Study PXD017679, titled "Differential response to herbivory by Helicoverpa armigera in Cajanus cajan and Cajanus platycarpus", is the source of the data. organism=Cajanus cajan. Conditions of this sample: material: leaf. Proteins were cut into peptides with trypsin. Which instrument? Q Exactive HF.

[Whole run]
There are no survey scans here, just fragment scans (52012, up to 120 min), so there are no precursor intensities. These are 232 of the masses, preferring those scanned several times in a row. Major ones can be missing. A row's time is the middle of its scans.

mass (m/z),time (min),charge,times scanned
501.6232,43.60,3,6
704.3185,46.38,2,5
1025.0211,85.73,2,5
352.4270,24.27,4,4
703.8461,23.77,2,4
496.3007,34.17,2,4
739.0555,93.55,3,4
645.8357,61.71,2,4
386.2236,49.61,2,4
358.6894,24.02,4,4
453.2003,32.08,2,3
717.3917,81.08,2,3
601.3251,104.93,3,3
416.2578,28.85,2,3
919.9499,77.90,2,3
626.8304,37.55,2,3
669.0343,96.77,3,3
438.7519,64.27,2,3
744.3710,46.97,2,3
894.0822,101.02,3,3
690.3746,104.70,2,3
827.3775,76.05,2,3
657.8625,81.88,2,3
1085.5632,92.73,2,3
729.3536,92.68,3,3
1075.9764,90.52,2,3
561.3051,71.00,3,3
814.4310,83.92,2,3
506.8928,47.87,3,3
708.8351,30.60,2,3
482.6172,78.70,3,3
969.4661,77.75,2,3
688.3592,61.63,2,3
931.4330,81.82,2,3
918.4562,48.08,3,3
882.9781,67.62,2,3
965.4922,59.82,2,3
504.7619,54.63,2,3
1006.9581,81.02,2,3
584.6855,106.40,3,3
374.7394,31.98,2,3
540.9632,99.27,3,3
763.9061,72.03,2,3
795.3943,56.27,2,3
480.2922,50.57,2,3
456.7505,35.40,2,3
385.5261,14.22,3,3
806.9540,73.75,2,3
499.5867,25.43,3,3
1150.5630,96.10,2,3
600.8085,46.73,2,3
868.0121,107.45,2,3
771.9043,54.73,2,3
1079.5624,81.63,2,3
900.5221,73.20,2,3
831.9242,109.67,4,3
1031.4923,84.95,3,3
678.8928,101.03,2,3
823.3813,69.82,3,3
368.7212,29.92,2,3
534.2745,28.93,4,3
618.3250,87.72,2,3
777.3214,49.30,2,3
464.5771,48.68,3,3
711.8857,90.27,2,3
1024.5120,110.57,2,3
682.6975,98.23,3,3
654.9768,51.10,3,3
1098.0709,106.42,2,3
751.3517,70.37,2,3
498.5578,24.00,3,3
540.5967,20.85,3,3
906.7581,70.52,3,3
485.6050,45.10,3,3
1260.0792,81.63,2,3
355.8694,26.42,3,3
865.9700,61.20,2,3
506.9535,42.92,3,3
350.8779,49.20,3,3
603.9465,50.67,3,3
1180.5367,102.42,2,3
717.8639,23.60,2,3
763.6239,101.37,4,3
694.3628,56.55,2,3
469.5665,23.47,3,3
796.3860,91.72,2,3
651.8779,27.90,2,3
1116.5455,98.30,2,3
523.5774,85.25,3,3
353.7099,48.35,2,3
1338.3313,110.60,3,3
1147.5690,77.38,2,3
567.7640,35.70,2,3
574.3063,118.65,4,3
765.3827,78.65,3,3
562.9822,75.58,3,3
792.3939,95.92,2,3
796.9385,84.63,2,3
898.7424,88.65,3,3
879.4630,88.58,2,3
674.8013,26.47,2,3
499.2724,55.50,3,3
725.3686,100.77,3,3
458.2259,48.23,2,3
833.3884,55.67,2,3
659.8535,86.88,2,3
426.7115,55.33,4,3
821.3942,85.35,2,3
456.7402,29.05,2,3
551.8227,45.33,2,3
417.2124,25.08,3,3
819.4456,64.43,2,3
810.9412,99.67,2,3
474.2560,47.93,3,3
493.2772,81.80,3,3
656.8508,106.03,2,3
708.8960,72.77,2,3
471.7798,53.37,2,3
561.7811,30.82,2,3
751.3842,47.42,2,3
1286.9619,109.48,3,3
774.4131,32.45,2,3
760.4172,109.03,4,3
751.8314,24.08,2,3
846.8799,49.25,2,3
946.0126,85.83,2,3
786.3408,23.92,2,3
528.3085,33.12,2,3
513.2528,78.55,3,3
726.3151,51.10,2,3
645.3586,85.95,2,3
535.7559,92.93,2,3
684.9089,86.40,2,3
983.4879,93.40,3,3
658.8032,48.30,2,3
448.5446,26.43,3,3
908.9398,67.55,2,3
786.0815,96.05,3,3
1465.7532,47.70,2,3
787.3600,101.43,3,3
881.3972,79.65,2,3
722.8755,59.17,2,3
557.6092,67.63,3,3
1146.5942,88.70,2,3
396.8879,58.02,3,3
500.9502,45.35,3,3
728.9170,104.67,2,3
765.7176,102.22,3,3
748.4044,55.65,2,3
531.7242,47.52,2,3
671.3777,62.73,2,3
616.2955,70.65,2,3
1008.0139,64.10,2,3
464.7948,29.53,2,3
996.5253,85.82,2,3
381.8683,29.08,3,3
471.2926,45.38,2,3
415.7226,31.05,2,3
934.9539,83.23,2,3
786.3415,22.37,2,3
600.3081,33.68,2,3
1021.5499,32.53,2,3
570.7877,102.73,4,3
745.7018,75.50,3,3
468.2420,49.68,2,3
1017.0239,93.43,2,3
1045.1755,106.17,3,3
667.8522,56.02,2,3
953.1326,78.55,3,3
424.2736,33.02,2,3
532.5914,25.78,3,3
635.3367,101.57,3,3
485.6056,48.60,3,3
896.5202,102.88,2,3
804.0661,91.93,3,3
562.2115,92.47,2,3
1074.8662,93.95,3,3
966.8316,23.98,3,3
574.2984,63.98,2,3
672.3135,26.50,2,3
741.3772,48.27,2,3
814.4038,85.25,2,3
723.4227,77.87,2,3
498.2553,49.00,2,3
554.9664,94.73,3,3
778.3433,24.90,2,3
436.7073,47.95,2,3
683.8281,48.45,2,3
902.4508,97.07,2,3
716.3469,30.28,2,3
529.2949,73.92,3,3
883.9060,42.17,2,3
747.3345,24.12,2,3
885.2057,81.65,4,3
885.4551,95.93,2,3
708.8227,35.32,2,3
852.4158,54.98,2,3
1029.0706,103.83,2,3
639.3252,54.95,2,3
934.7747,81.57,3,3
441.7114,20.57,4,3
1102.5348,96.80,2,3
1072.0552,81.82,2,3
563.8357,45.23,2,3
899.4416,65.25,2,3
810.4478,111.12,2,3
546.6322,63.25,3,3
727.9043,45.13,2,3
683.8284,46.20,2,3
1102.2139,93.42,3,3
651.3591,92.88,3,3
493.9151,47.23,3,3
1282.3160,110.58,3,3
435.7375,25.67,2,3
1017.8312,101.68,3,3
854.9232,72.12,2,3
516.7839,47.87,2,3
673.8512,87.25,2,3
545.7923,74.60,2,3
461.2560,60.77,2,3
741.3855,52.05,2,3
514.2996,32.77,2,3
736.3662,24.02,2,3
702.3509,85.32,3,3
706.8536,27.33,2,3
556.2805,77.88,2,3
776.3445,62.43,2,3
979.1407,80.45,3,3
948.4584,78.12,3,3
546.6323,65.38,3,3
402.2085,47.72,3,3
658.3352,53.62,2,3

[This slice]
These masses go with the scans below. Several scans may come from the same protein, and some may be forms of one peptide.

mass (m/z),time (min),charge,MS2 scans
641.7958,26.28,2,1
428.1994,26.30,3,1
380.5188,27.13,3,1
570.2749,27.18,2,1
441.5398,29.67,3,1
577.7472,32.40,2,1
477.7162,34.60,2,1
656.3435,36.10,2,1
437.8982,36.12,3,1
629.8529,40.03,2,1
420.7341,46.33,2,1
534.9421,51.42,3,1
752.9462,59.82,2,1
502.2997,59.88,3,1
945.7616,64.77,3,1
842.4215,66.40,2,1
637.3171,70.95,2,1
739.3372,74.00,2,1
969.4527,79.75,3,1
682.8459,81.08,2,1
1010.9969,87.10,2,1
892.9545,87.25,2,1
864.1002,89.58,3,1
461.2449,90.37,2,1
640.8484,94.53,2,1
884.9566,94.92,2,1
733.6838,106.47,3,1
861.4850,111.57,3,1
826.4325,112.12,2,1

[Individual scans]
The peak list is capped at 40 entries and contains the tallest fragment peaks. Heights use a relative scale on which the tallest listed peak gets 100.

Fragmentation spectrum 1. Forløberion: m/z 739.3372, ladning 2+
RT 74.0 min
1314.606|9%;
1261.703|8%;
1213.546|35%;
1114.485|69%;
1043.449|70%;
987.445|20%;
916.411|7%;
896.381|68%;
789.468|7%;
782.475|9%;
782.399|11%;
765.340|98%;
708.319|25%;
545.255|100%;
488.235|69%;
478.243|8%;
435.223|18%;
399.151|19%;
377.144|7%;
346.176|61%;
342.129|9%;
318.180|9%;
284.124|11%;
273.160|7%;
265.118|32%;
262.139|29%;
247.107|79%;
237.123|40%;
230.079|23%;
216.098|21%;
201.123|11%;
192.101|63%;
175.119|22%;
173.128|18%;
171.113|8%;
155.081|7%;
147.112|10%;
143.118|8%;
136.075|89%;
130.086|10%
Annotation: 130.086 [y1-NH3], 136.075 [imm. Y], 143.118 [internal VA-CO], 147.112 [y1], 155.081 [internal GP], 171.113 [internal VA], 173.128 [internal TV-CO], 201.123 [internal TV], 237.123 [a2], 247.107 [b2-H2O], 262.139 [y2], 265.118 [b2], 284.124 [internal GPE], 318.180 [internal VAF], 342.129 [internal PED], 346.176 [b3-H2O], 399.151 [internal GPED], 435.223 [b4], 488.235 [y4], 545.255 [y5], 708.319 [y6], 765.340 [y7], 896.381 [y8], 1043.449 [y9], 1114.485 [y10], 1213.546 [y11], 1314.606 [y12]
Ranking: {"YTVAFMGYGPEDK": "99%"}
Source protein: lactoylglutathione lyase (KK1_011382, A0A151TDQ1)

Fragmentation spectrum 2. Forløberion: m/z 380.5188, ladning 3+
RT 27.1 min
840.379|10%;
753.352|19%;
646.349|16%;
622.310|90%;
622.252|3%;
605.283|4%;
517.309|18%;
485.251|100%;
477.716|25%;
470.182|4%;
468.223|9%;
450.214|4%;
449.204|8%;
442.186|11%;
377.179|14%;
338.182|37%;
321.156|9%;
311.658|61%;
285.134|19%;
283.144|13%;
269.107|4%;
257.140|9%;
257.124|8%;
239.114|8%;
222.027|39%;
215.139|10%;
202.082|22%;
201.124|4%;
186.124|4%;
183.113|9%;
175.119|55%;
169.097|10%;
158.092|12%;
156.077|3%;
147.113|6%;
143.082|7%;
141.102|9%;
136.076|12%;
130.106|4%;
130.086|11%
Annotation: 136.076 [imm. Y], 158.092 [y1-NH3], 169.097 [b2-NH3], 175.119 [y1], 186.124 [b2], 202.082 [internal GGS], 257.140 [internal HF-CO], 269.107 [internal MH], 285.134 [internal HF], 311.658 [y4^2+], 321.156 [y2-NH3], 338.182 [y2], 377.179 [y5^2+], 449.204 [y7^2+], 468.223 [y3-NH3], 477.716 [y8^2+], 485.251 [y3], 605.283 [y4-NH3], 622.310 [y4], 753.352 [y5], 840.379 [y6]
Ranking: {"GKGGSMHFYR": "99%"}
Source protein: Pyruvate dehydrogenase E1 component subunit alpha (KK1_042470, A0A151R1D0)

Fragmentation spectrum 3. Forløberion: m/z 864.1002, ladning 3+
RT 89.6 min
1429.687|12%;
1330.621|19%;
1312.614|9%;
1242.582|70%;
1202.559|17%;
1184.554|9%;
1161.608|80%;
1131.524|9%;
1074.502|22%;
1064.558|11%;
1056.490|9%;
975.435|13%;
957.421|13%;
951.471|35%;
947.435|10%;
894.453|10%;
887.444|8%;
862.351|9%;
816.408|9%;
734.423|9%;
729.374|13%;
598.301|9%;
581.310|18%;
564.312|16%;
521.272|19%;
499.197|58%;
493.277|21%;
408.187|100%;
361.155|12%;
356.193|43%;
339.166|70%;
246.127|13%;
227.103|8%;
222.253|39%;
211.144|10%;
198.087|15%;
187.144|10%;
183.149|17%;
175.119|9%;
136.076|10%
Annotation: 136.076 [imm. Y], 356.193 [internal VGAQ], 493.277 [y4], 564.312 [y5], 581.310 [y11^2+], 598.301 [internal PLGC[Carbamidomethyl]GL], 734.423 [y7], 862.351 [b9], 894.453 [y8], 947.435 [a10], 951.471 [y9], 957.421 [b10-H2O], 975.435 [b10], 1056.490 [b11-H2O], 1064.558 [y10], 1074.502 [b11], 1131.524 [b12], 1161.608 [y11], 1184.554 [b13-H2O], 1202.559 [b13], 1312.614 [b14-H2O], 1330.621 [b14], 1429.687 [b15]
Ranking: {"EGGFYGGHGIVGAQVPLGC[Carbamidomethyl]GLAFAQK": "99%"}
Source protein: Pyruvate dehydrogenase E1 component subunit alpha (KK1_042470, A0A151R1D0)

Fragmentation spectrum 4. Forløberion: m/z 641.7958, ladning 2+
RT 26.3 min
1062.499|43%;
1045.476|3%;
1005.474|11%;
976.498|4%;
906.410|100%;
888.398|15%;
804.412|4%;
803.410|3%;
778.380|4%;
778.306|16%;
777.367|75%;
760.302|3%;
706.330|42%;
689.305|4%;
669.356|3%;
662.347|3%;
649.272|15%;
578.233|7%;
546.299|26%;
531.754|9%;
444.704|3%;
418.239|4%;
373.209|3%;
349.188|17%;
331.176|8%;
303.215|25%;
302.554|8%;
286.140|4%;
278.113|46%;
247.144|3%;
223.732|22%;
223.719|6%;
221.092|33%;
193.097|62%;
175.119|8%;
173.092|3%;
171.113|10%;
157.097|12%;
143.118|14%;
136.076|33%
Annotation: 136.076 [imm. Y], 157.097 [internal GV], 193.097 [a2], 221.092 [b2], 278.113 [b3], 286.140 [internal GVE], 303.215 [y2], 418.239 [y3], 444.704 [y8-H2O^2+], 531.754 [y10^2+], 546.299 [y5], 689.305 [y6-NH3], 706.330 [y6], 777.367 [y7], 888.398 [y8-H2O], 906.410 [y8], 1005.474 [y9], 1045.476 [y10-NH3], 1062.499 [y10]
Ranking: {"GYGVEAC[Carbamidomethyl]GADRK": "99%"}
Source protein: Pyruvate dehydrogenase E1 component subunit alpha (KK1_042470, A0A151R1D0)

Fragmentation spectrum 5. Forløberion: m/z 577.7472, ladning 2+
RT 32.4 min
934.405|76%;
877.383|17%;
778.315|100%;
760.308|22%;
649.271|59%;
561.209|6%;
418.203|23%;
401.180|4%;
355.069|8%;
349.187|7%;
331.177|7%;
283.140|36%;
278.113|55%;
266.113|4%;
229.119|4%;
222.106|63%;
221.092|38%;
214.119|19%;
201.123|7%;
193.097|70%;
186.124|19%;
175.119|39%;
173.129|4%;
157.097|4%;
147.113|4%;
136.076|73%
Relative to scan 4, this peptide measures about 128.10 Da lighter. Shared peaks include that scan's b2 and b3. Shifted by that mass: scan 4's y2 to 175.119 (y1 here), y5 to 418.203 (y4 here), y7 to 649.271 (y6 here), y8 to 778.315 (y7 here), y9 to 877.383 (y8 here).
Annotation: 136.076 [imm. Y], 157.097 [internal GV], 175.119 [y1], 193.097 [a2], 201.123 [internal VE-CO], 221.092 [b2], 229.119 [internal VE], 278.113 [b3], 401.180 [y4-NH3], 418.203 [y4], 561.209 [y5-NH3], 649.271 [y6], 760.308 [y7-H2O], 778.315 [y7], 877.383 [y8], 934.405 [y9]
Ranking: {"GYGVEAC[Carbamidomethyl]GADR": "99%"}
Source protein: Pyruvate dehydrogenase E1 component subunit alpha (KK1_042470, A0A151R1D0)

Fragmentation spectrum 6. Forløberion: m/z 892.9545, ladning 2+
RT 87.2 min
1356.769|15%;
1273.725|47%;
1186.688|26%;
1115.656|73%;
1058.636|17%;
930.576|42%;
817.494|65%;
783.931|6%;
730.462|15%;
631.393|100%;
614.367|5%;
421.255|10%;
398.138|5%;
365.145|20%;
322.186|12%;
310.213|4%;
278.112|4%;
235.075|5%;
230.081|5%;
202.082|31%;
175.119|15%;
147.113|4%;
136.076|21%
Annotation: 136.076 [imm. Y], 175.119 [y1], 202.082 [b2], 235.075 [internal M[Oxidation]S], 278.112 [internal NY], 310.213 [internal VPI], 322.186 [y2], 365.145 [b3], 398.138 [internal YM[Oxidation]S], 421.255 [y3], 614.367 [y5-NH3], 631.393 [y5], 730.462 [y6], 817.494 [y7], 930.576 [y8], 1058.636 [y9], 1115.656 [y10], 1186.688 [y11], 1273.725 [y12], 1356.769 [y13-CH4SO]
Ranking: {"SNYM[Oxidation]SAGQISVPIVFR": "99%"}
Source protein: Pyruvate dehydrogenase E1 component subunit beta (KK1_019650, A0A151TDC8)

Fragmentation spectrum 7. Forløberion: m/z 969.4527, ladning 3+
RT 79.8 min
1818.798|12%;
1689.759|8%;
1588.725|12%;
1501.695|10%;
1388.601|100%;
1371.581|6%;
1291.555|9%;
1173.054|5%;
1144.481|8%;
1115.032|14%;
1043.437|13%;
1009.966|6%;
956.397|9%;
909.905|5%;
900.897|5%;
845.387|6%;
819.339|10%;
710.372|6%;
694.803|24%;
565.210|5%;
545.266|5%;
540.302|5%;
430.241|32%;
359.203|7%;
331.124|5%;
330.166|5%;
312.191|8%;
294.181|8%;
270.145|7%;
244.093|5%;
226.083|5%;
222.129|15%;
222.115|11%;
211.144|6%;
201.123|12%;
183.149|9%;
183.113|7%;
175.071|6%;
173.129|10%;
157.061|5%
Annotation: 157.061 [internal SS-H2O], 173.129 [a2], 175.071 [internal SS], 183.113 [b2-H2O], 183.149 [internal PL-CO], 201.123 [b2], 211.144 [internal PL], 270.145 [b3-H2O], 294.181 [internal PLT-H2O], 312.191 [internal PLT], 330.166 [internal TVE], 359.203 [y3], 430.241 [y4], 540.302 [internal PLTVE], 545.266 [y5], 694.803 [y12^2+], 819.339 [y7], 845.387 [y15^2+], 900.897 [y16-H2O^2+], 909.905 [y16^2+], 956.397 [y8], 1009.966 [y18^2+], 1043.437 [y9], 1115.032 [y20^2+], 1144.481 [y10], 1291.555 [y11], 1371.581 [y12-NH3], 1388.601 [y12], 1501.695 [y13], 1588.725 [y14], 1689.759 [y15], 1818.798 [y16]
Ranking: {"ISSSSTDPLTVETSLPFTSHNC[Carbamidomethyl]DAPSR": "99%"}
Source protein: Pyruvate dehydrogenase E1 component subunit alpha (KK1_042470, A0A151R1D0)

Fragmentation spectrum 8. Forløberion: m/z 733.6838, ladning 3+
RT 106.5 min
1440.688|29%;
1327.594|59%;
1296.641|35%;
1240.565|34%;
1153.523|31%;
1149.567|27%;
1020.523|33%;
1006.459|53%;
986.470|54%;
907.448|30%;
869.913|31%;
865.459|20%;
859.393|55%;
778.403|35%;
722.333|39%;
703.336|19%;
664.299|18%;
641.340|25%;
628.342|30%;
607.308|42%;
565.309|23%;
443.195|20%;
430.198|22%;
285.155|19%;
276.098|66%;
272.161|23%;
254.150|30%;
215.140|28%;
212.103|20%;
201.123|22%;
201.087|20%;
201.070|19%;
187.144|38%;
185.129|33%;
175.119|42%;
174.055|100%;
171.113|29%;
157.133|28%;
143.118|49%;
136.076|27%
Annotation: 143.118 [a2], 171.113 [b2], 175.119 [y1], 272.161 [a3], 430.198 [y7^2+], 607.308 [y5], 664.299 [y11^2+], 722.333 [y6], 859.393 [y7], 1006.459 [y8], 1153.523 [y9], 1240.565 [y10], 1327.594 [y11], 1440.688 [y12]
Ranking: {"AVETSAAELSSFFHDMAVMR": "85%", "another sequence or form": "15%"}
Source protein: Pyruvate dehydrogenase E1 component subunit alpha (KK1_042470, A0A151R1D0)

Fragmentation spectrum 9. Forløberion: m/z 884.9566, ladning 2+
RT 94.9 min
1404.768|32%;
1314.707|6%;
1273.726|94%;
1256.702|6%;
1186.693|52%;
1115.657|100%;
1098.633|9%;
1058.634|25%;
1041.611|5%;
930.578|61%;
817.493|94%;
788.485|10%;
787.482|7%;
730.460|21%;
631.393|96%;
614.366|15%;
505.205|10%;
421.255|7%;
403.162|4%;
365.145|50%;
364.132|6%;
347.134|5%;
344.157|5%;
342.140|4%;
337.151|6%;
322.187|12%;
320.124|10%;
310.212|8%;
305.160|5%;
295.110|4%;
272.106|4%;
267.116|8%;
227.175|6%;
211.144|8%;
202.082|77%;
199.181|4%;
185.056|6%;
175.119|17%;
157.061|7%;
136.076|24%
Relative to scan 6, the neutral mass is about 16.00 Da lighter. Shared peaks include scan 6's y5, y6, y7, y8, y9, y10, y11 and y12.
Annotation: 136.076 [imm. Y], 175.119 [y1], 185.056 [b2-NH3], 202.082 [b2], 211.144 [internal PI], 267.116 [internal YM-CO], 295.110 [internal YM], 305.160 [y2-NH3], 310.212 [internal VPI], 322.187 [y2], 337.151 [a3], 344.157 [internal SAGQ], 347.134 [b3-H2O], 365.145 [b3], 421.255 [y3], 614.366 [y5-NH3], 631.393 [y5], 730.460 [y6], 817.493 [y7], 930.578 [y8], 1041.611 [y9-NH3], 1058.634 [y9], 1098.633 [y10-NH3], 1115.657 [y10], 1186.693 [y11], 1256.702 [y12-NH3], 1273.726 [y12], 1404.768 [y13]
Ranking: {"SNYMSAGQISVPIVFR": "99%"}
Source protein: Pyruvate dehydrogenase E1 component subunit beta (KK1_019650, A0A151TDC8)

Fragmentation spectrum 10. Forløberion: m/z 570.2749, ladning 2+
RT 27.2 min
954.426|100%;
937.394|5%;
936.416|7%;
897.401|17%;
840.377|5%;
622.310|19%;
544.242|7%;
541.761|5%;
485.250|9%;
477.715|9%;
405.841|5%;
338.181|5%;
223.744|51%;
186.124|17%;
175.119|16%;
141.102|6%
Same neutral mass as scan 2, at another charge and at about the same time. The peaks in common include that scan's b2, y1, y2, y3, y4, y6 and y8^2+.
Annotation: 175.119 [y1], 186.124 [b2], 338.181 [y2], 477.715 [y8^2+], 485.250 [y3], 541.761 [y9^2+], 622.310 [y4], 840.377 [y6], 897.401 [y7], 936.416 [y8-H2O], 937.394 [y8-NH3], 954.426 [y8]
Ranking: {"GKGGSMHFYR": "99%"}
Source protein: Pyruvate dehydrogenase E1 component subunit alpha (KK1_042470, A0A151R1D0)

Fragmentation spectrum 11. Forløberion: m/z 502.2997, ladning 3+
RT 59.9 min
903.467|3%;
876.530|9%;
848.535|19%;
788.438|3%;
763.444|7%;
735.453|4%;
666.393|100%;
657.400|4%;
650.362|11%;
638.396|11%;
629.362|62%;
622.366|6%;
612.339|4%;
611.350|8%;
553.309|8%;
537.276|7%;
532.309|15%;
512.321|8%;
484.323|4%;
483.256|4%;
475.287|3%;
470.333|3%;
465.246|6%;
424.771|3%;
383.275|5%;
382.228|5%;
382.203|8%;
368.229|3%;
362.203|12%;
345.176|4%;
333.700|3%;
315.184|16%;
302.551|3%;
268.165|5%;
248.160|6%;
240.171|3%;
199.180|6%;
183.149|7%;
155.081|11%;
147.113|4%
Annotation: 147.113 [y1], 155.081 [internal PG], 199.180 [a2], 248.160 [y2], 268.165 [internal GPL], 315.184 [y6^2+], 333.700 [b6^2+], 345.176 [y3-NH3], 362.203 [y3], 382.228 [b7^2+], 383.275 [b3], 475.287 [y4], 483.256 [internal PGINT], 484.323 [a4], 512.321 [b4], 532.309 [y5], 611.350 [y6-H2O], 612.339 [y6-NH3], 629.362 [y6], 638.396 [a6], 666.393 [b6], 735.453 [a7], 763.444 [b7], 848.535 [a8], 876.530 [b8]
Ranking: {"IIREPGPLPGINTK": "99%"}
Source protein: lactoylglutathione lyase (KK1_011382, A0A151TDQ1)

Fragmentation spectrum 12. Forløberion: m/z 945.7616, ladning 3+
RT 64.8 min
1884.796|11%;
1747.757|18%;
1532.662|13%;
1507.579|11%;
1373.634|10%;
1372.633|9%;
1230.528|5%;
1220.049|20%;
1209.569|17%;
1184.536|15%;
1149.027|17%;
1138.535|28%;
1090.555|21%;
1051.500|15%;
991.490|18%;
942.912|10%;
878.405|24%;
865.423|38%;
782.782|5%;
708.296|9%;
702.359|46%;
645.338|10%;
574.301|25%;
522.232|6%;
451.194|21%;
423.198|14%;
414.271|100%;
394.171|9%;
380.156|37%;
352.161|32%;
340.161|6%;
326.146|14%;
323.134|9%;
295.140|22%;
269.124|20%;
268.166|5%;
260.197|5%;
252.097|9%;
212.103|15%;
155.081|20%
Annotation: 155.081 [b2], 212.103 [internal PN], 252.097 [b3-NH3], 260.197 [y2], 268.166 [internal PGL], 269.124 [b3], 326.146 [b4], 340.161 [internal PNGA], 380.156 [b5-NH3], 414.271 [y4], 451.194 [b6-NH3], 522.232 [b7-NH3], 574.301 [y5], 645.338 [y6], 702.359 [y7], 865.423 [y8], 942.912 [y16^2+], 1051.500 [y9], 1138.535 [y10], 1184.536 [y22^2+], 1209.569 [y11], 1220.049 [y23^2+], 1372.633 [y12], 1373.634 [y12 iso1], 1532.662 [y13], 1747.757 [y15]
Ranking: {"GPNGAAAGVGAQHSQC[Carbamidomethyl]YASWYGAC[Carbamidomethyl]PGLK": "99%"}
Source protein: Pyruvate dehydrogenase E1 component subunit beta (KK1_019650, A0A151TDC8)

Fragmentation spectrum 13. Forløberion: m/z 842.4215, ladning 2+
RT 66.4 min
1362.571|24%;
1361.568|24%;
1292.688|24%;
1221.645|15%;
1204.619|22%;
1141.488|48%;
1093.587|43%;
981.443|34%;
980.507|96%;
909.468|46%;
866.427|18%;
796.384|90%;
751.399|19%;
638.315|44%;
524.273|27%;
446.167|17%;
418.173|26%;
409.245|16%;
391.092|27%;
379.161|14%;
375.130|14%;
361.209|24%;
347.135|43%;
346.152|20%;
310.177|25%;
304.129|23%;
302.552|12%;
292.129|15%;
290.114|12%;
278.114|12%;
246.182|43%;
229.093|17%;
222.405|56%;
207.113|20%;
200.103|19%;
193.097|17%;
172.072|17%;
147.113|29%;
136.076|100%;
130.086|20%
Annotation: 130.086 [y1-NH3], 136.076 [imm. Y], 147.113 [y1], 172.072 [b2], 200.103 [internal AQ], 229.093 [b3], 292.129 [internal GYA], 310.177 [y2], 375.130 [b4-NH3], 409.245 [y3], 446.167 [b5-NH3], 524.273 [y4], 638.315 [y5], 796.384 [y7], 909.468 [y8], 980.507 [y9], 1093.587 [y10], 1204.619 [y11-NH3], 1221.645 [y11], 1292.688 [y12]
Ranking: {"GNGYAQIAIGTNDVYK": "99%"}
Source protein: lactoylglutathione lyase (KK1_011382, A0A151TDQ1)

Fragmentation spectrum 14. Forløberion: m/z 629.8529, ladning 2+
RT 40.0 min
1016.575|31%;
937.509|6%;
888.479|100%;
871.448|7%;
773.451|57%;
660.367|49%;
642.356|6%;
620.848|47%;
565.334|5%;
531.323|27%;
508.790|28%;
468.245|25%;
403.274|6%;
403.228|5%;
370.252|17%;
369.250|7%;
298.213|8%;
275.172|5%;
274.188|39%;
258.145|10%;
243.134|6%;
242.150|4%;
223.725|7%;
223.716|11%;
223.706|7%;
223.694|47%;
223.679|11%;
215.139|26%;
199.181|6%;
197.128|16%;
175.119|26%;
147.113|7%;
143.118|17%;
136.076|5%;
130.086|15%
Annotation: 175.119 [y1], 215.139 [a2], 243.134 [b2], 258.145 [internal EK], 274.188 [y2], 403.228 [y3], 468.245 [b4-H2O], 508.790 [y8^2+], 531.323 [y4], 565.334 [y9^2+], 620.848 [precursor-H2O^2+], 642.356 [y5-H2O], 660.367 [y5], 773.451 [y6], 871.448 [y7-NH3], 888.479 [y7], 1016.575 [y8]
Ranking: {"ELKDIEKEVR": "99%"}
Source protein: Pyruvate dehydrogenase E1 component subunit alpha (KK1_042470, A0A151R1D0)

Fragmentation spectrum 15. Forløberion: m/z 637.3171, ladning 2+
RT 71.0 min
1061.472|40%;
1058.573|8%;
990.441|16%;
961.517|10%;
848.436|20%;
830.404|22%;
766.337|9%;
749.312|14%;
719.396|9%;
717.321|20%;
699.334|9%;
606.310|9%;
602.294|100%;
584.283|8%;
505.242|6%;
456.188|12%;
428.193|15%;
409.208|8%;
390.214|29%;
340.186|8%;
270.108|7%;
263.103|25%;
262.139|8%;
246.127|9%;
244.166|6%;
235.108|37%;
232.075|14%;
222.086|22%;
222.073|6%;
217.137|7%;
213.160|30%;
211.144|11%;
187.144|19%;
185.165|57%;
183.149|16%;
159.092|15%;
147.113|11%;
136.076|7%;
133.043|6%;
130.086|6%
Annotation: 130.086 [y1-NH3], 133.043 [imm. C(cam)], 147.113 [y1], 159.092 [imm. W], 185.165 [a2], 213.160 [b2], 232.075 [internal AC[Carbamidomethyl]], 270.108 [internal PDG], 390.214 [y3], 456.188 [internal PDGW], 505.242 [y4], 584.283 [y5-H2O], 602.294 [y5], 717.321 [y6], 830.404 [y7], 990.441 [y8], 1061.472 [y9]
Ranking: {"IVAC[Carbamidomethyl]LDPDGWK": "99%"}
Source protein: lactoylglutathione lyase (KK1_011382, A0A151TDQ1)
Probable second peptide in the scan: TIPLEISVSGEK [z=2] - 606.310 [y6], 719.396 [y7], 848.436 [y8], 961.517 [y9], 1058.573 [y10]

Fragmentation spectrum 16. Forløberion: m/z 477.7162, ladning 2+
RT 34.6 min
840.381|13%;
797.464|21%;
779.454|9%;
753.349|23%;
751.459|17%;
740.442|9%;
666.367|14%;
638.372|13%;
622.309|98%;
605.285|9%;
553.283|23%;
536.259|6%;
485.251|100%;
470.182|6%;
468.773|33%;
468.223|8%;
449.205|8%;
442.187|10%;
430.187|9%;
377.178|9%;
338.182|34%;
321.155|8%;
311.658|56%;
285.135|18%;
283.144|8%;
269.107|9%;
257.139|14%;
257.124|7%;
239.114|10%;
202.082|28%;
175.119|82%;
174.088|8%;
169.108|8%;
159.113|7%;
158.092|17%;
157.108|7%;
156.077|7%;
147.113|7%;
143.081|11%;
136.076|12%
Against scan 2, the neutral mass is about 185.12 Da lighter. Recurring here: scan 2's y2, y3, y4, y4^2+, y5, y5^2+, y6 and y7^2+.
Annotation: 136.076 [imm. Y], 157.108 [y1-H2O], 158.092 [y1-NH3], 174.088 [a3], 175.119 [y1], 202.082 [b3], 257.139 [internal HF-CO], 269.107 [internal MH], 285.135 [internal HF], 311.658 [y4^2+], 321.155 [y2-NH3], 338.182 [y2], 377.178 [y5^2+], 442.187 [a5], 449.205 [y7^2+], 468.223 [y3-NH3], 470.182 [b5], 485.251 [y3], 605.285 [y4-NH3], 622.309 [y4], 753.349 [y5], 840.381 [y6]
Ranking: {"GGSMHFYR": "99%"}
Source protein: Pyruvate dehydrogenase E1 component subunit alpha (KK1_042470, A0A151R1D0)

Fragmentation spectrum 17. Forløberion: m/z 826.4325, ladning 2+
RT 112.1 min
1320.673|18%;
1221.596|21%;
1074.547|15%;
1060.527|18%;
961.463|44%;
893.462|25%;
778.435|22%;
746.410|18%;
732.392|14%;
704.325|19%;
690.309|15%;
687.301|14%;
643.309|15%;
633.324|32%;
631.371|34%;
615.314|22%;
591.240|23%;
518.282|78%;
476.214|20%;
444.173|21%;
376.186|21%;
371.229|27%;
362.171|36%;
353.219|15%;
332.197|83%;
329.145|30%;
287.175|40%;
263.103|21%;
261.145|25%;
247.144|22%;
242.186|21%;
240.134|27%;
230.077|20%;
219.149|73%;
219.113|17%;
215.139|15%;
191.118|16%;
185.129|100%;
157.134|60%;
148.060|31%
Annotation: 148.060 [y1], 157.134 [a2], 185.129 [b2], 191.118 [internal AF-CO], 219.113 [internal AF], 219.149 [internal FV-CO], 230.077 [internal DN], 242.186 [internal LK], 247.144 [internal FV], 261.145 [y2], 263.103 [internal DF], 329.145 [internal VDN], 332.197 [b3], 353.219 [internal LKE-H2O], 362.171 [internal FVD], 371.229 [internal LKE], 376.186 [internal DFL], 444.173 [internal DNVD], 476.214 [internal FVDN], 518.282 [y4], 631.371 [y5], 643.309 [b6-NH3], 778.435 [y6], 893.462 [y7], 1221.596 [y10], 1320.673 [y11]
Ranking: {"LAFVDNVDFLKELE": "99%"}
Source protein: lactoylglutathione lyase (KK1_011382, A0A151TDQ1)

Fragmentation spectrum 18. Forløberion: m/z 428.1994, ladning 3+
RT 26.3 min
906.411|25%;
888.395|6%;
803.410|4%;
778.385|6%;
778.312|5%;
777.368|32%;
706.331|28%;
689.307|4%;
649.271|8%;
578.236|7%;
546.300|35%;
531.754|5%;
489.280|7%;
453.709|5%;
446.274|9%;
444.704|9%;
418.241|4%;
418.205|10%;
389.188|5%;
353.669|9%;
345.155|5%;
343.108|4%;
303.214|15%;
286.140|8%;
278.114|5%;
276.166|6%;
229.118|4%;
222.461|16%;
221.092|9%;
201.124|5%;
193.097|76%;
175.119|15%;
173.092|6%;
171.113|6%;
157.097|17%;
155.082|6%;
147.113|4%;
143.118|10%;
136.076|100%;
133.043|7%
Same neutral mass as scan 4, in a different charge state and at about the same time. Shared peaks include that scan's b3, y2, y3, y5, y6, y7, y8 and y10^2+.
Annotation: 133.043 [imm. C(cam)], 136.076 [imm. Y], 147.113 [y1], 157.097 [internal GV], 193.097 [a2], 201.124 [internal VE-CO], 221.092 [b2], 229.118 [internal VE], 278.114 [b3], 286.140 [internal GVE], 303.214 [y2], 345.155 [y6-NH3^2+], 353.669 [y6^2+], 389.188 [y7^2+], 418.241 [y3], 444.704 [y8-H2O^2+], 453.709 [y8^2+], 489.280 [y4], 531.754 [y10^2+], 546.300 [y5], 689.307 [y6-NH3], 706.331 [y6], 777.368 [y7], 888.395 [y8-H2O], 906.411 [y8]
Ranking: {"GYGVEAC[Carbamidomethyl]GADRK": "99%"}
Source protein: Pyruvate dehydrogenase E1 component subunit alpha (KK1_042470, A0A151R1D0)

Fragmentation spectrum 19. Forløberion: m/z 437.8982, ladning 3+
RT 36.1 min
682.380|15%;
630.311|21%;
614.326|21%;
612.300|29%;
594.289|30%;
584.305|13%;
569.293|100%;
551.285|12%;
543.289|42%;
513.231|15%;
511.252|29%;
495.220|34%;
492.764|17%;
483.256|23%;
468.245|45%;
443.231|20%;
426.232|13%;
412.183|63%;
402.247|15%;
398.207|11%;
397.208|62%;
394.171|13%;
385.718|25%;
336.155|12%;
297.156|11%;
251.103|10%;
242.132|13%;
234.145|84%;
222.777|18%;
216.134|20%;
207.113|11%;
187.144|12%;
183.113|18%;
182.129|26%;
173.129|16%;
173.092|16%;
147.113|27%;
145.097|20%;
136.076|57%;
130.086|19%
Annotation: 130.086 [y1-NH3], 136.076 [imm. Y], 145.097 [internal TA-CO], 147.113 [y1], 173.092 [internal TA], 216.134 [y2-H2O], 234.145 [y2], 251.103 [internal YS], 297.156 [b3-H2O], 336.155 [internal TAY], 397.208 [y3], 412.183 [b4-H2O], 468.245 [y4], 511.252 [b5-H2O], 551.285 [y5-H2O], 569.293 [y5], 612.300 [b6-H2O], 630.311 [b6], 682.380 [y6]
Ranking: {"EGKDVTITAYSK": "99%"}
Source protein: Pyruvate dehydrogenase E1 component subunit beta (KK1_019650, A0A151TDC8)

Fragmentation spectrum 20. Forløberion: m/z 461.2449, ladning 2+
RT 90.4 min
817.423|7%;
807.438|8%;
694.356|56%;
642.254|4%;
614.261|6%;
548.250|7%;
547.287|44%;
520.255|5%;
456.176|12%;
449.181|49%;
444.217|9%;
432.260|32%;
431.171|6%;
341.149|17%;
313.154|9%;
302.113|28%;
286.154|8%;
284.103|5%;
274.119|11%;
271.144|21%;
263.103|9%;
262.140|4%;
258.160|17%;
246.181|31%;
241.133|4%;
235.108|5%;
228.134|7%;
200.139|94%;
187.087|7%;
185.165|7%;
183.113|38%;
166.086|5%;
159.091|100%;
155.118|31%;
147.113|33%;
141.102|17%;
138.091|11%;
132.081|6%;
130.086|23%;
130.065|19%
Annotation: 130.086 [y1-NH3], 147.113 [y1], 159.091 [imm. W], 200.139 [a2], 228.134 [b2], 235.108 [internal FD-CO], 246.181 [y2], 258.160 [internal WV-CO], 263.103 [internal FD], 274.119 [internal DW-CO], 286.154 [internal WV], 302.113 [internal DW], 432.260 [y3], 449.181 [internal FDW], 547.287 [y4], 548.250 [internal FDWV], 694.356 [y5], 807.438 [y6]
Ranking: {"NLFDWVK": "99%"}
Source protein: lactoylglutathione lyase (KK1_011382, A0A151TDQ1)

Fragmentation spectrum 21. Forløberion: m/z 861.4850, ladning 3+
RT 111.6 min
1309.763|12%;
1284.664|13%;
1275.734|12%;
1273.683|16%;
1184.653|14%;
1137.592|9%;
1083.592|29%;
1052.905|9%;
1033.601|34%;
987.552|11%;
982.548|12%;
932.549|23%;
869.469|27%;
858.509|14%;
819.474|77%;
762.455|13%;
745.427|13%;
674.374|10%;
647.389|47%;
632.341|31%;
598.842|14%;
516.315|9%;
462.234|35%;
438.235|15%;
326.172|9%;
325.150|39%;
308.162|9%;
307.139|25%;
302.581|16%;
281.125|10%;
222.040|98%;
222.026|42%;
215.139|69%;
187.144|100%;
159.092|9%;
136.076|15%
Annotation: 136.076 [imm. Y], 159.092 [imm. W], 187.144 [a2], 215.139 [b2], 308.162 [y5-NH3^2+], 462.234 [y3], 598.842 [b10^2+], 632.341 [y5], 647.389 [b5], 745.427 [y6], 858.509 [y7], 987.552 [y8], 1083.592 [b9], 1184.653 [y20^2+], 1273.683 [y11], 1309.763 [b11]
Ranking: {"TLYLRPPQNILSQAELIGIWEK": "90%"}
Source protein: Isoflavone reductase isogeny (KK1_015768, A0A151SZU1)

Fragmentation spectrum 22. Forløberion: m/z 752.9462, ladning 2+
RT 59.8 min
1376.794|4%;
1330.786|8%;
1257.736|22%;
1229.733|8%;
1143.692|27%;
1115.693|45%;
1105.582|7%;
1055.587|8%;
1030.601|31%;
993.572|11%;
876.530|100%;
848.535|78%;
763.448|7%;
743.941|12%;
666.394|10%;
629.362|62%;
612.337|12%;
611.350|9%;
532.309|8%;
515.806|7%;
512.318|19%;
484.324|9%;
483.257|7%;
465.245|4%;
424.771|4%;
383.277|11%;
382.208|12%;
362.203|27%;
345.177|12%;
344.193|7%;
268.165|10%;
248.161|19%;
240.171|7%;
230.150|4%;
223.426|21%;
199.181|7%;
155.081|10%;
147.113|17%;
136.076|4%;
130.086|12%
Same neutral mass as scan 11, at another charge and at about the same time. Recurring here: that scan's b6, b7, b8, y1, y2, y3, y5 and y6.
Annotation: 130.086 [y1-NH3], 147.113 [y1], 155.081 [internal PG], 199.181 [a2], 230.150 [y2-H2O], 248.161 [y2], 268.165 [internal GPL], 344.193 [y3-H2O], 345.177 [y3-NH3], 362.203 [y3], 382.208 [internal PGIN], 383.277 [b3], 483.257 [internal PGINT], 484.324 [a4], 512.318 [b4], 515.806 [b10^2+], 532.309 [y5], 611.350 [y6-H2O], 612.337 [y6-NH3], 629.362 [y6], 666.394 [b6], 743.941 [precursor-H2O^2+], 763.448 [b7], 848.535 [a8], 876.530 [b8], 993.572 [y10], 1030.601 [b10], 1105.582 [y11-NH3], 1115.693 [a11], 1143.692 [b11], 1229.733 [a12], 1257.736 [b12]
Ranking: {"IIREPGPLPGINTK": "99%"}
Source protein: lactoylglutathione lyase (KK1_011382, A0A151TDQ1)

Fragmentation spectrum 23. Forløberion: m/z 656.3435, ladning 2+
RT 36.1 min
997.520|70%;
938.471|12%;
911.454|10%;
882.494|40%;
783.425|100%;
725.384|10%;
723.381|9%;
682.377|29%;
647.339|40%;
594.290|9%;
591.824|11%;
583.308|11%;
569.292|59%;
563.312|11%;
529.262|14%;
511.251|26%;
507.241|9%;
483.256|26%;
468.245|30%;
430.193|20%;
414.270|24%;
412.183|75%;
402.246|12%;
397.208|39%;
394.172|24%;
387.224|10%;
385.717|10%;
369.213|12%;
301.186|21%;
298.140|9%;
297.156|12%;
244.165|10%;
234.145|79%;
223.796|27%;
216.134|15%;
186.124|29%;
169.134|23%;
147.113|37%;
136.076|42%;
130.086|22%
The same neutral mass as scan 19, at another charge and at about the same time. The peaks in common include that scan's y1, y2, y3, y4, y5 and y6.
Annotation: 130.086 [y1-NH3], 136.076 [imm. Y], 147.113 [y1], 186.124 [internal GK], 216.134 [y2-H2O], 234.145 [y2], 297.156 [b3-H2O], 298.140 [b3-NH3], 387.224 [internal TITA], 397.208 [y3], 412.183 [b4-H2O], 430.193 [b4], 468.245 [y4], 511.251 [b5-H2O], 529.262 [b5], 563.312 [y10^2+], 569.292 [y5], 583.308 [y11-NH3^2+], 591.824 [y11^2+], 647.339 [precursor-H2O^2+], 682.377 [y6], 725.384 [b7-H2O], 783.425 [y7], 882.494 [y8], 997.520 [y9]
Ranking: {"EGKDVTITAYSK": "99%"}
Source protein: Pyruvate dehydrogenase E1 component subunit beta (KK1_019650, A0A151TDC8)

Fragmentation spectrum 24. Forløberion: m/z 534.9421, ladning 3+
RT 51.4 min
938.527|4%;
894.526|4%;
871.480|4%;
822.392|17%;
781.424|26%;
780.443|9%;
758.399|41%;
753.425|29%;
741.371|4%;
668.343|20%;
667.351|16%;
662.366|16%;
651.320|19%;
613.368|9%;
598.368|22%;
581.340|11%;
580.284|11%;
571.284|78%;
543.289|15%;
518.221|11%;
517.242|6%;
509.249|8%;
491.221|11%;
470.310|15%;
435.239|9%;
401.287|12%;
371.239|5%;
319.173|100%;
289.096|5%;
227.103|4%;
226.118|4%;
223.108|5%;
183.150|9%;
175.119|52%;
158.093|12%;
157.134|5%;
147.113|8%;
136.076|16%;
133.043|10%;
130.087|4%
Annotation: 133.043 [imm. C(cam)], 158.093 [y1-NH3], 175.119 [y1], 371.239 [y3-CH4SO], 435.239 [y3], 470.310 [y4-CH4SO], 543.289 [a5], 571.284 [b5], 598.368 [y5-CH4SO], 662.366 [y5], 668.343 [b6], 753.425 [a7], 758.399 [y6-CH4SO], 781.424 [b7], 822.392 [y6], 871.480 [y7-CH4SO]
Ranking: {"RPTSEPLC[Carbamidomethyl]QVM[Oxidation]LR": "99%"}
Source protein: lactoylglutathione lyase (KK1_011382, A0A151TDQ1)

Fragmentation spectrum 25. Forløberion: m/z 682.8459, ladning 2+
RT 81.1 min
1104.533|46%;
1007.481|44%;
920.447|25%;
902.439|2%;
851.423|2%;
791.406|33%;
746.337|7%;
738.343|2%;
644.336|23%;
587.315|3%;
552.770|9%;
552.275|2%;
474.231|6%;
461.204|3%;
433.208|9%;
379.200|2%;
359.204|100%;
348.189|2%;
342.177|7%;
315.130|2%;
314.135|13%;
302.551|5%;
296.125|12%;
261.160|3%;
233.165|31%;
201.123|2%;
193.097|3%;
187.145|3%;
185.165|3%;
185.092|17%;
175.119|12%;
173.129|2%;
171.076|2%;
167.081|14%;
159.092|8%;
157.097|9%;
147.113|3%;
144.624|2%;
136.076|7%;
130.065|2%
Annotation: none
Ranking: unknown

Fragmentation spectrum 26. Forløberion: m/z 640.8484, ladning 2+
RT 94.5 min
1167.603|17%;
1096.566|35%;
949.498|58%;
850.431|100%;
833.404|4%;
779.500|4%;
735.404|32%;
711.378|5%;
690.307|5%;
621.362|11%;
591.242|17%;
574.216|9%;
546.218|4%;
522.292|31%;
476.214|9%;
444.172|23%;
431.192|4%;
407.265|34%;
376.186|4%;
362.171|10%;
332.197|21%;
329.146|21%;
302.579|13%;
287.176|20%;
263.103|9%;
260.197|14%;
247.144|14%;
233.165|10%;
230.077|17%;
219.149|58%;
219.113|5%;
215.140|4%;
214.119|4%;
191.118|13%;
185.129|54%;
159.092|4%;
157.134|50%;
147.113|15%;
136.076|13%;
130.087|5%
Against scan 17, the neutral mass is about 371.17 Da lighter. Recurring here: that scan's b2 and b3. Shifted by that mass: scan 17's y4 to 147.113 (y1 here), y5 to 260.197 (y2 here), y6 to 407.265 (y3 here), y7 to 522.292 (y4 here), y10 to 850.431 (y7 here).
Annotation: 130.087 [y1-NH3], 147.113 [y1], 157.134 [a2], 185.129 [b2], 191.118 [internal AF-CO], 214.119 [internal NV], 219.113 [internal AF], 219.149 [internal FV-CO], 230.077 [internal DN], 247.144 [internal FV], 260.197 [y2], 263.103 [internal DF], 329.146 [internal VDN], 332.197 [b3], 362.171 [internal FVD], 376.186 [internal DFL], 407.265 [y3], 444.172 [internal DNVD], 476.214 [internal FVDN], 522.292 [y4], 621.362 [y5], 735.404 [y6], 833.404 [y7-NH3], 850.431 [y7], 949.498 [y8], 1096.566 [y9], 1167.603 [y10]
Ranking: {"LAFVDNVDFLK": "99%"}
Source protein: lactoylglutathione lyase (KK1_011382, A0A151TDQ1)

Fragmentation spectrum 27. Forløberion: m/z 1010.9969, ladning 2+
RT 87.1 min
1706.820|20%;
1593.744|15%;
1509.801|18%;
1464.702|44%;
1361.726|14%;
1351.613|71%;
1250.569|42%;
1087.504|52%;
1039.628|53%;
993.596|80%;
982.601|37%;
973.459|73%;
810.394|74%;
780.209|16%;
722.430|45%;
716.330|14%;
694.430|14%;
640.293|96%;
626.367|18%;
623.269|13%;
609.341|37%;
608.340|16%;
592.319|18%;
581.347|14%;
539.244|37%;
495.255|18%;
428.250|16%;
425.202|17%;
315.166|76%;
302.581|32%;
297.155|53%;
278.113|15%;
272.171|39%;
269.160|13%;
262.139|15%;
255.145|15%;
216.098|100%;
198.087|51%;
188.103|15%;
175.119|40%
Annotation: 188.103 [a2], 198.087 [b2-H2O], 216.098 [b2], 262.139 [y2], 278.113 [internal YN], 297.155 [b3-H2O], 315.166 [b3], 425.202 [y3], 428.250 [b4], 539.244 [y4], 623.269 [y5-NH3], 640.293 [y5], 810.394 [y7], 973.459 [y8], 1087.504 [y9], 1250.569 [y10], 1351.613 [y11], 1464.702 [y12], 1593.744 [y13], 1706.820 [y14]
Ranking: {"NTVLELTYNYGITNYDK": "99%"}
Source protein: lactoylglutathione lyase (KK1_011382, A0A151TDQ1)

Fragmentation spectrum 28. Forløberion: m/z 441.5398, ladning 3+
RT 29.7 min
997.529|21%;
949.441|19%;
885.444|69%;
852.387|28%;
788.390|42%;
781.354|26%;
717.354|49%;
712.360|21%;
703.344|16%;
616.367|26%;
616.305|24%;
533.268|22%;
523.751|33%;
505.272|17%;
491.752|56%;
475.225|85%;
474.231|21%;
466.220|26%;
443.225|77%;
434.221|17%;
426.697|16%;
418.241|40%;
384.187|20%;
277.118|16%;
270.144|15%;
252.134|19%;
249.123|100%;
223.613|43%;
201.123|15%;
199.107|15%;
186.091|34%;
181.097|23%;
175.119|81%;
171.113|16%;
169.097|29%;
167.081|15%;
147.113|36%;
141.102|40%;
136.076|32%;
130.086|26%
Annotation: none
Ranking: unassigned

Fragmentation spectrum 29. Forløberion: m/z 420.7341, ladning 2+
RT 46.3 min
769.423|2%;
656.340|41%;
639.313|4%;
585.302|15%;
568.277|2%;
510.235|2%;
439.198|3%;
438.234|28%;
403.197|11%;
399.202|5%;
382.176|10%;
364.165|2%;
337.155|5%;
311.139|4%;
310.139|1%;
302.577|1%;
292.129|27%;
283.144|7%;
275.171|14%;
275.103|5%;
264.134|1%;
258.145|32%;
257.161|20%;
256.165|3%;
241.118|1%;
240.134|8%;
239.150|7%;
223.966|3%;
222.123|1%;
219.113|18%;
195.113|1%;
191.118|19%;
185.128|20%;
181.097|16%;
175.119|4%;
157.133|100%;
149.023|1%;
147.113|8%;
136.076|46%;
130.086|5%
Annotation: 130.086 [y1-NH3], 136.076 [imm. Y], 147.113 [y1], 157.133 [a2], 185.128 [b2], 191.118 [internal AF-CO], 219.113 [internal AF], 256.165 [b3], 257.161 [y2-H2O], 258.145 [y2-NH3], 264.134 [internal YQ-CO], 275.171 [y2], 283.144 [internal FY-CO], 292.129 [internal YQ], 311.139 [internal FY], 382.176 [internal AFY], 438.234 [y3], 439.198 [internal FYQ], 510.235 [internal AFYQ], 568.277 [y4-NH3], 585.302 [y4], 639.313 [y5-NH3], 656.340 [y5], 769.423 [y6]
Ranking: {"AIAFYQK": "99%"}
Source protein: lactoylglutathione lyase (KK1_011382, A0A151TDQ1)

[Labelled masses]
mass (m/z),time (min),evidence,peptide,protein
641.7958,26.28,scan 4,GYGVEAC[Carbamidomethyl]GADRK,Pyruvate dehydrogenase E1 component subunit alpha (A0A151R1D0)
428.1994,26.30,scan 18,GYGVEAC[Carbamidomethyl]GADRK,Pyruvate dehydrogenase E1 component subunit alpha (A0A151R1D0)
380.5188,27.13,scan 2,GKGGSMHFYR,Pyruvate dehydrogenase E1 component subunit alpha (A0A151R1D0)
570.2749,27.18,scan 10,GKGGSMHFYR,Pyruvate dehydrogenase E1 component subunit alpha (A0A151R1D0)
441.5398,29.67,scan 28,unassigned,-
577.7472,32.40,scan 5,GYGVEAC[Carbamidomethyl]GADR,Pyruvate dehydrogenase E1 component subunit alpha (A0A151R1D0)
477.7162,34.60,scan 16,GGSMHFYR,Pyruvate dehydrogenase E1 component subunit alpha (A0A151R1D0)
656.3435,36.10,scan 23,EGKDVTITAYSK,Pyruvate dehydrogenase E1 component subunit beta (A0A151TDC8)
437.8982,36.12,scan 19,EGKDVTITAYSK,Pyruvate dehydrogenase E1 component subunit beta (A0A151TDC8)
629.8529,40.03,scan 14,ELKDIEKEVR,Pyruvate dehydrogenase E1 component subunit alpha (A0A151R1D0)
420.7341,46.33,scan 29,AIAFYQK,lactoylglutathione lyase (A0A151TDQ1)
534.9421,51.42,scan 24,RPTSEPLC[Carbamidomethyl]QVM[Oxidation]LR,lactoylglutathione lyase (A0A151TDQ1)
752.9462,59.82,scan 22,IIREPGPLPGINTK,lactoylglutathione lyase (A0A151TDQ1)
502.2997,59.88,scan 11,IIREPGPLPGINTK,lactoylglutathione lyase (A0A151TDQ1)
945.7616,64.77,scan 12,GPNGAAAGVGAQHSQC[Carbamidomethyl]YASWYGAC[Carbamidomethyl]PGLK,Pyruvate dehydrogenase E1 component subunit beta (A0A151TDC8)
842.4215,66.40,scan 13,GNGYAQIAIGTNDVYK,lactoylglutathione lyase (A0A151TDQ1)
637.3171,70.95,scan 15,IVAC[Carbamidomethyl]LDPDGWK,lactoylglutathione lyase (A0A151TDQ1)
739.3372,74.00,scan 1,YTVAFMGYGPEDK,lactoylglutathione lyase (A0A151TDQ1)
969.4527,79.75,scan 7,ISSSSTDPLTVETSLPFTSHNC[Carbamidomethyl]DAPSR,Pyruvate dehydrogenase E1 component subunit alpha (A0A151R1D0)
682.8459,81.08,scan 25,unassigned,-
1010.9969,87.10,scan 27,NTVLELTYNYGITNYDK,lactoylglutathione lyase (A0A151TDQ1)
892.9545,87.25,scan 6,SNYM[Oxidation]SAGQISVPIVFR,Pyruvate dehydrogenase E1 component subunit beta (A0A151TDC8)
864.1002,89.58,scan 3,EGGFYGGHGIVGAQVPLGC[Carbamidomethyl]GLAFAQK,Pyruvate dehydrogenase E1 component subunit alpha (A0A151R1D0)
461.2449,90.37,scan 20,NLFDWVK,lactoylglutathione lyase (A0A151TDQ1)
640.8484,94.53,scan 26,LAFVDNVDFLK,lactoylglutathione lyase (A0A151TDQ1)
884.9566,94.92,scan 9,SNYMSAGQISVPIVFR,Pyruvate dehydrogenase E1 component subunit beta (A0A151TDC8)
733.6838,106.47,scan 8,AVETSAAELSSFFHDMAVMR,Pyruvate dehydrogenase E1 component subunit alpha (A0A151R1D0)
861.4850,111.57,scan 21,TLYLRPPQNILSQAELIGIWEK,Isoflavone reductase isogeny (A0A151SZU1)
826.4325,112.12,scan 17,LAFVDNVDFLKELE,lactoylglutathione lyase (A0A151TDQ1)

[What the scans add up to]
- Scans 1, 11, 13, 15, 17, 20, 22, 24, 26, 27 and 29: 10 peptides of lactoylglutathione lyase (KK1_011382, A0A151TDQ1). These scans cover residues 32-38, 168-180, 187-193, 210-255 and 267-305 of its 305 residues.
- Scans 2, 3, 4, 5, 7, 8, 10, 14, 16 and 18: 8 peptides of Pyruvate dehydrogenase E1 component subunit alpha (KK1_042470, A0A151R1D0). These scans cover residues 32-78, 154-163, 165-190, 341-350 and 379-390 of its 397 residues.
- Scans 6, 9, 12, 19 and 23: 3 peptides of Pyruvate dehydrogenase E1 component subunit beta (KK1_019650, A0A151TDC8). These scans cover residues 84-127 and 187-198 of its 320 residues.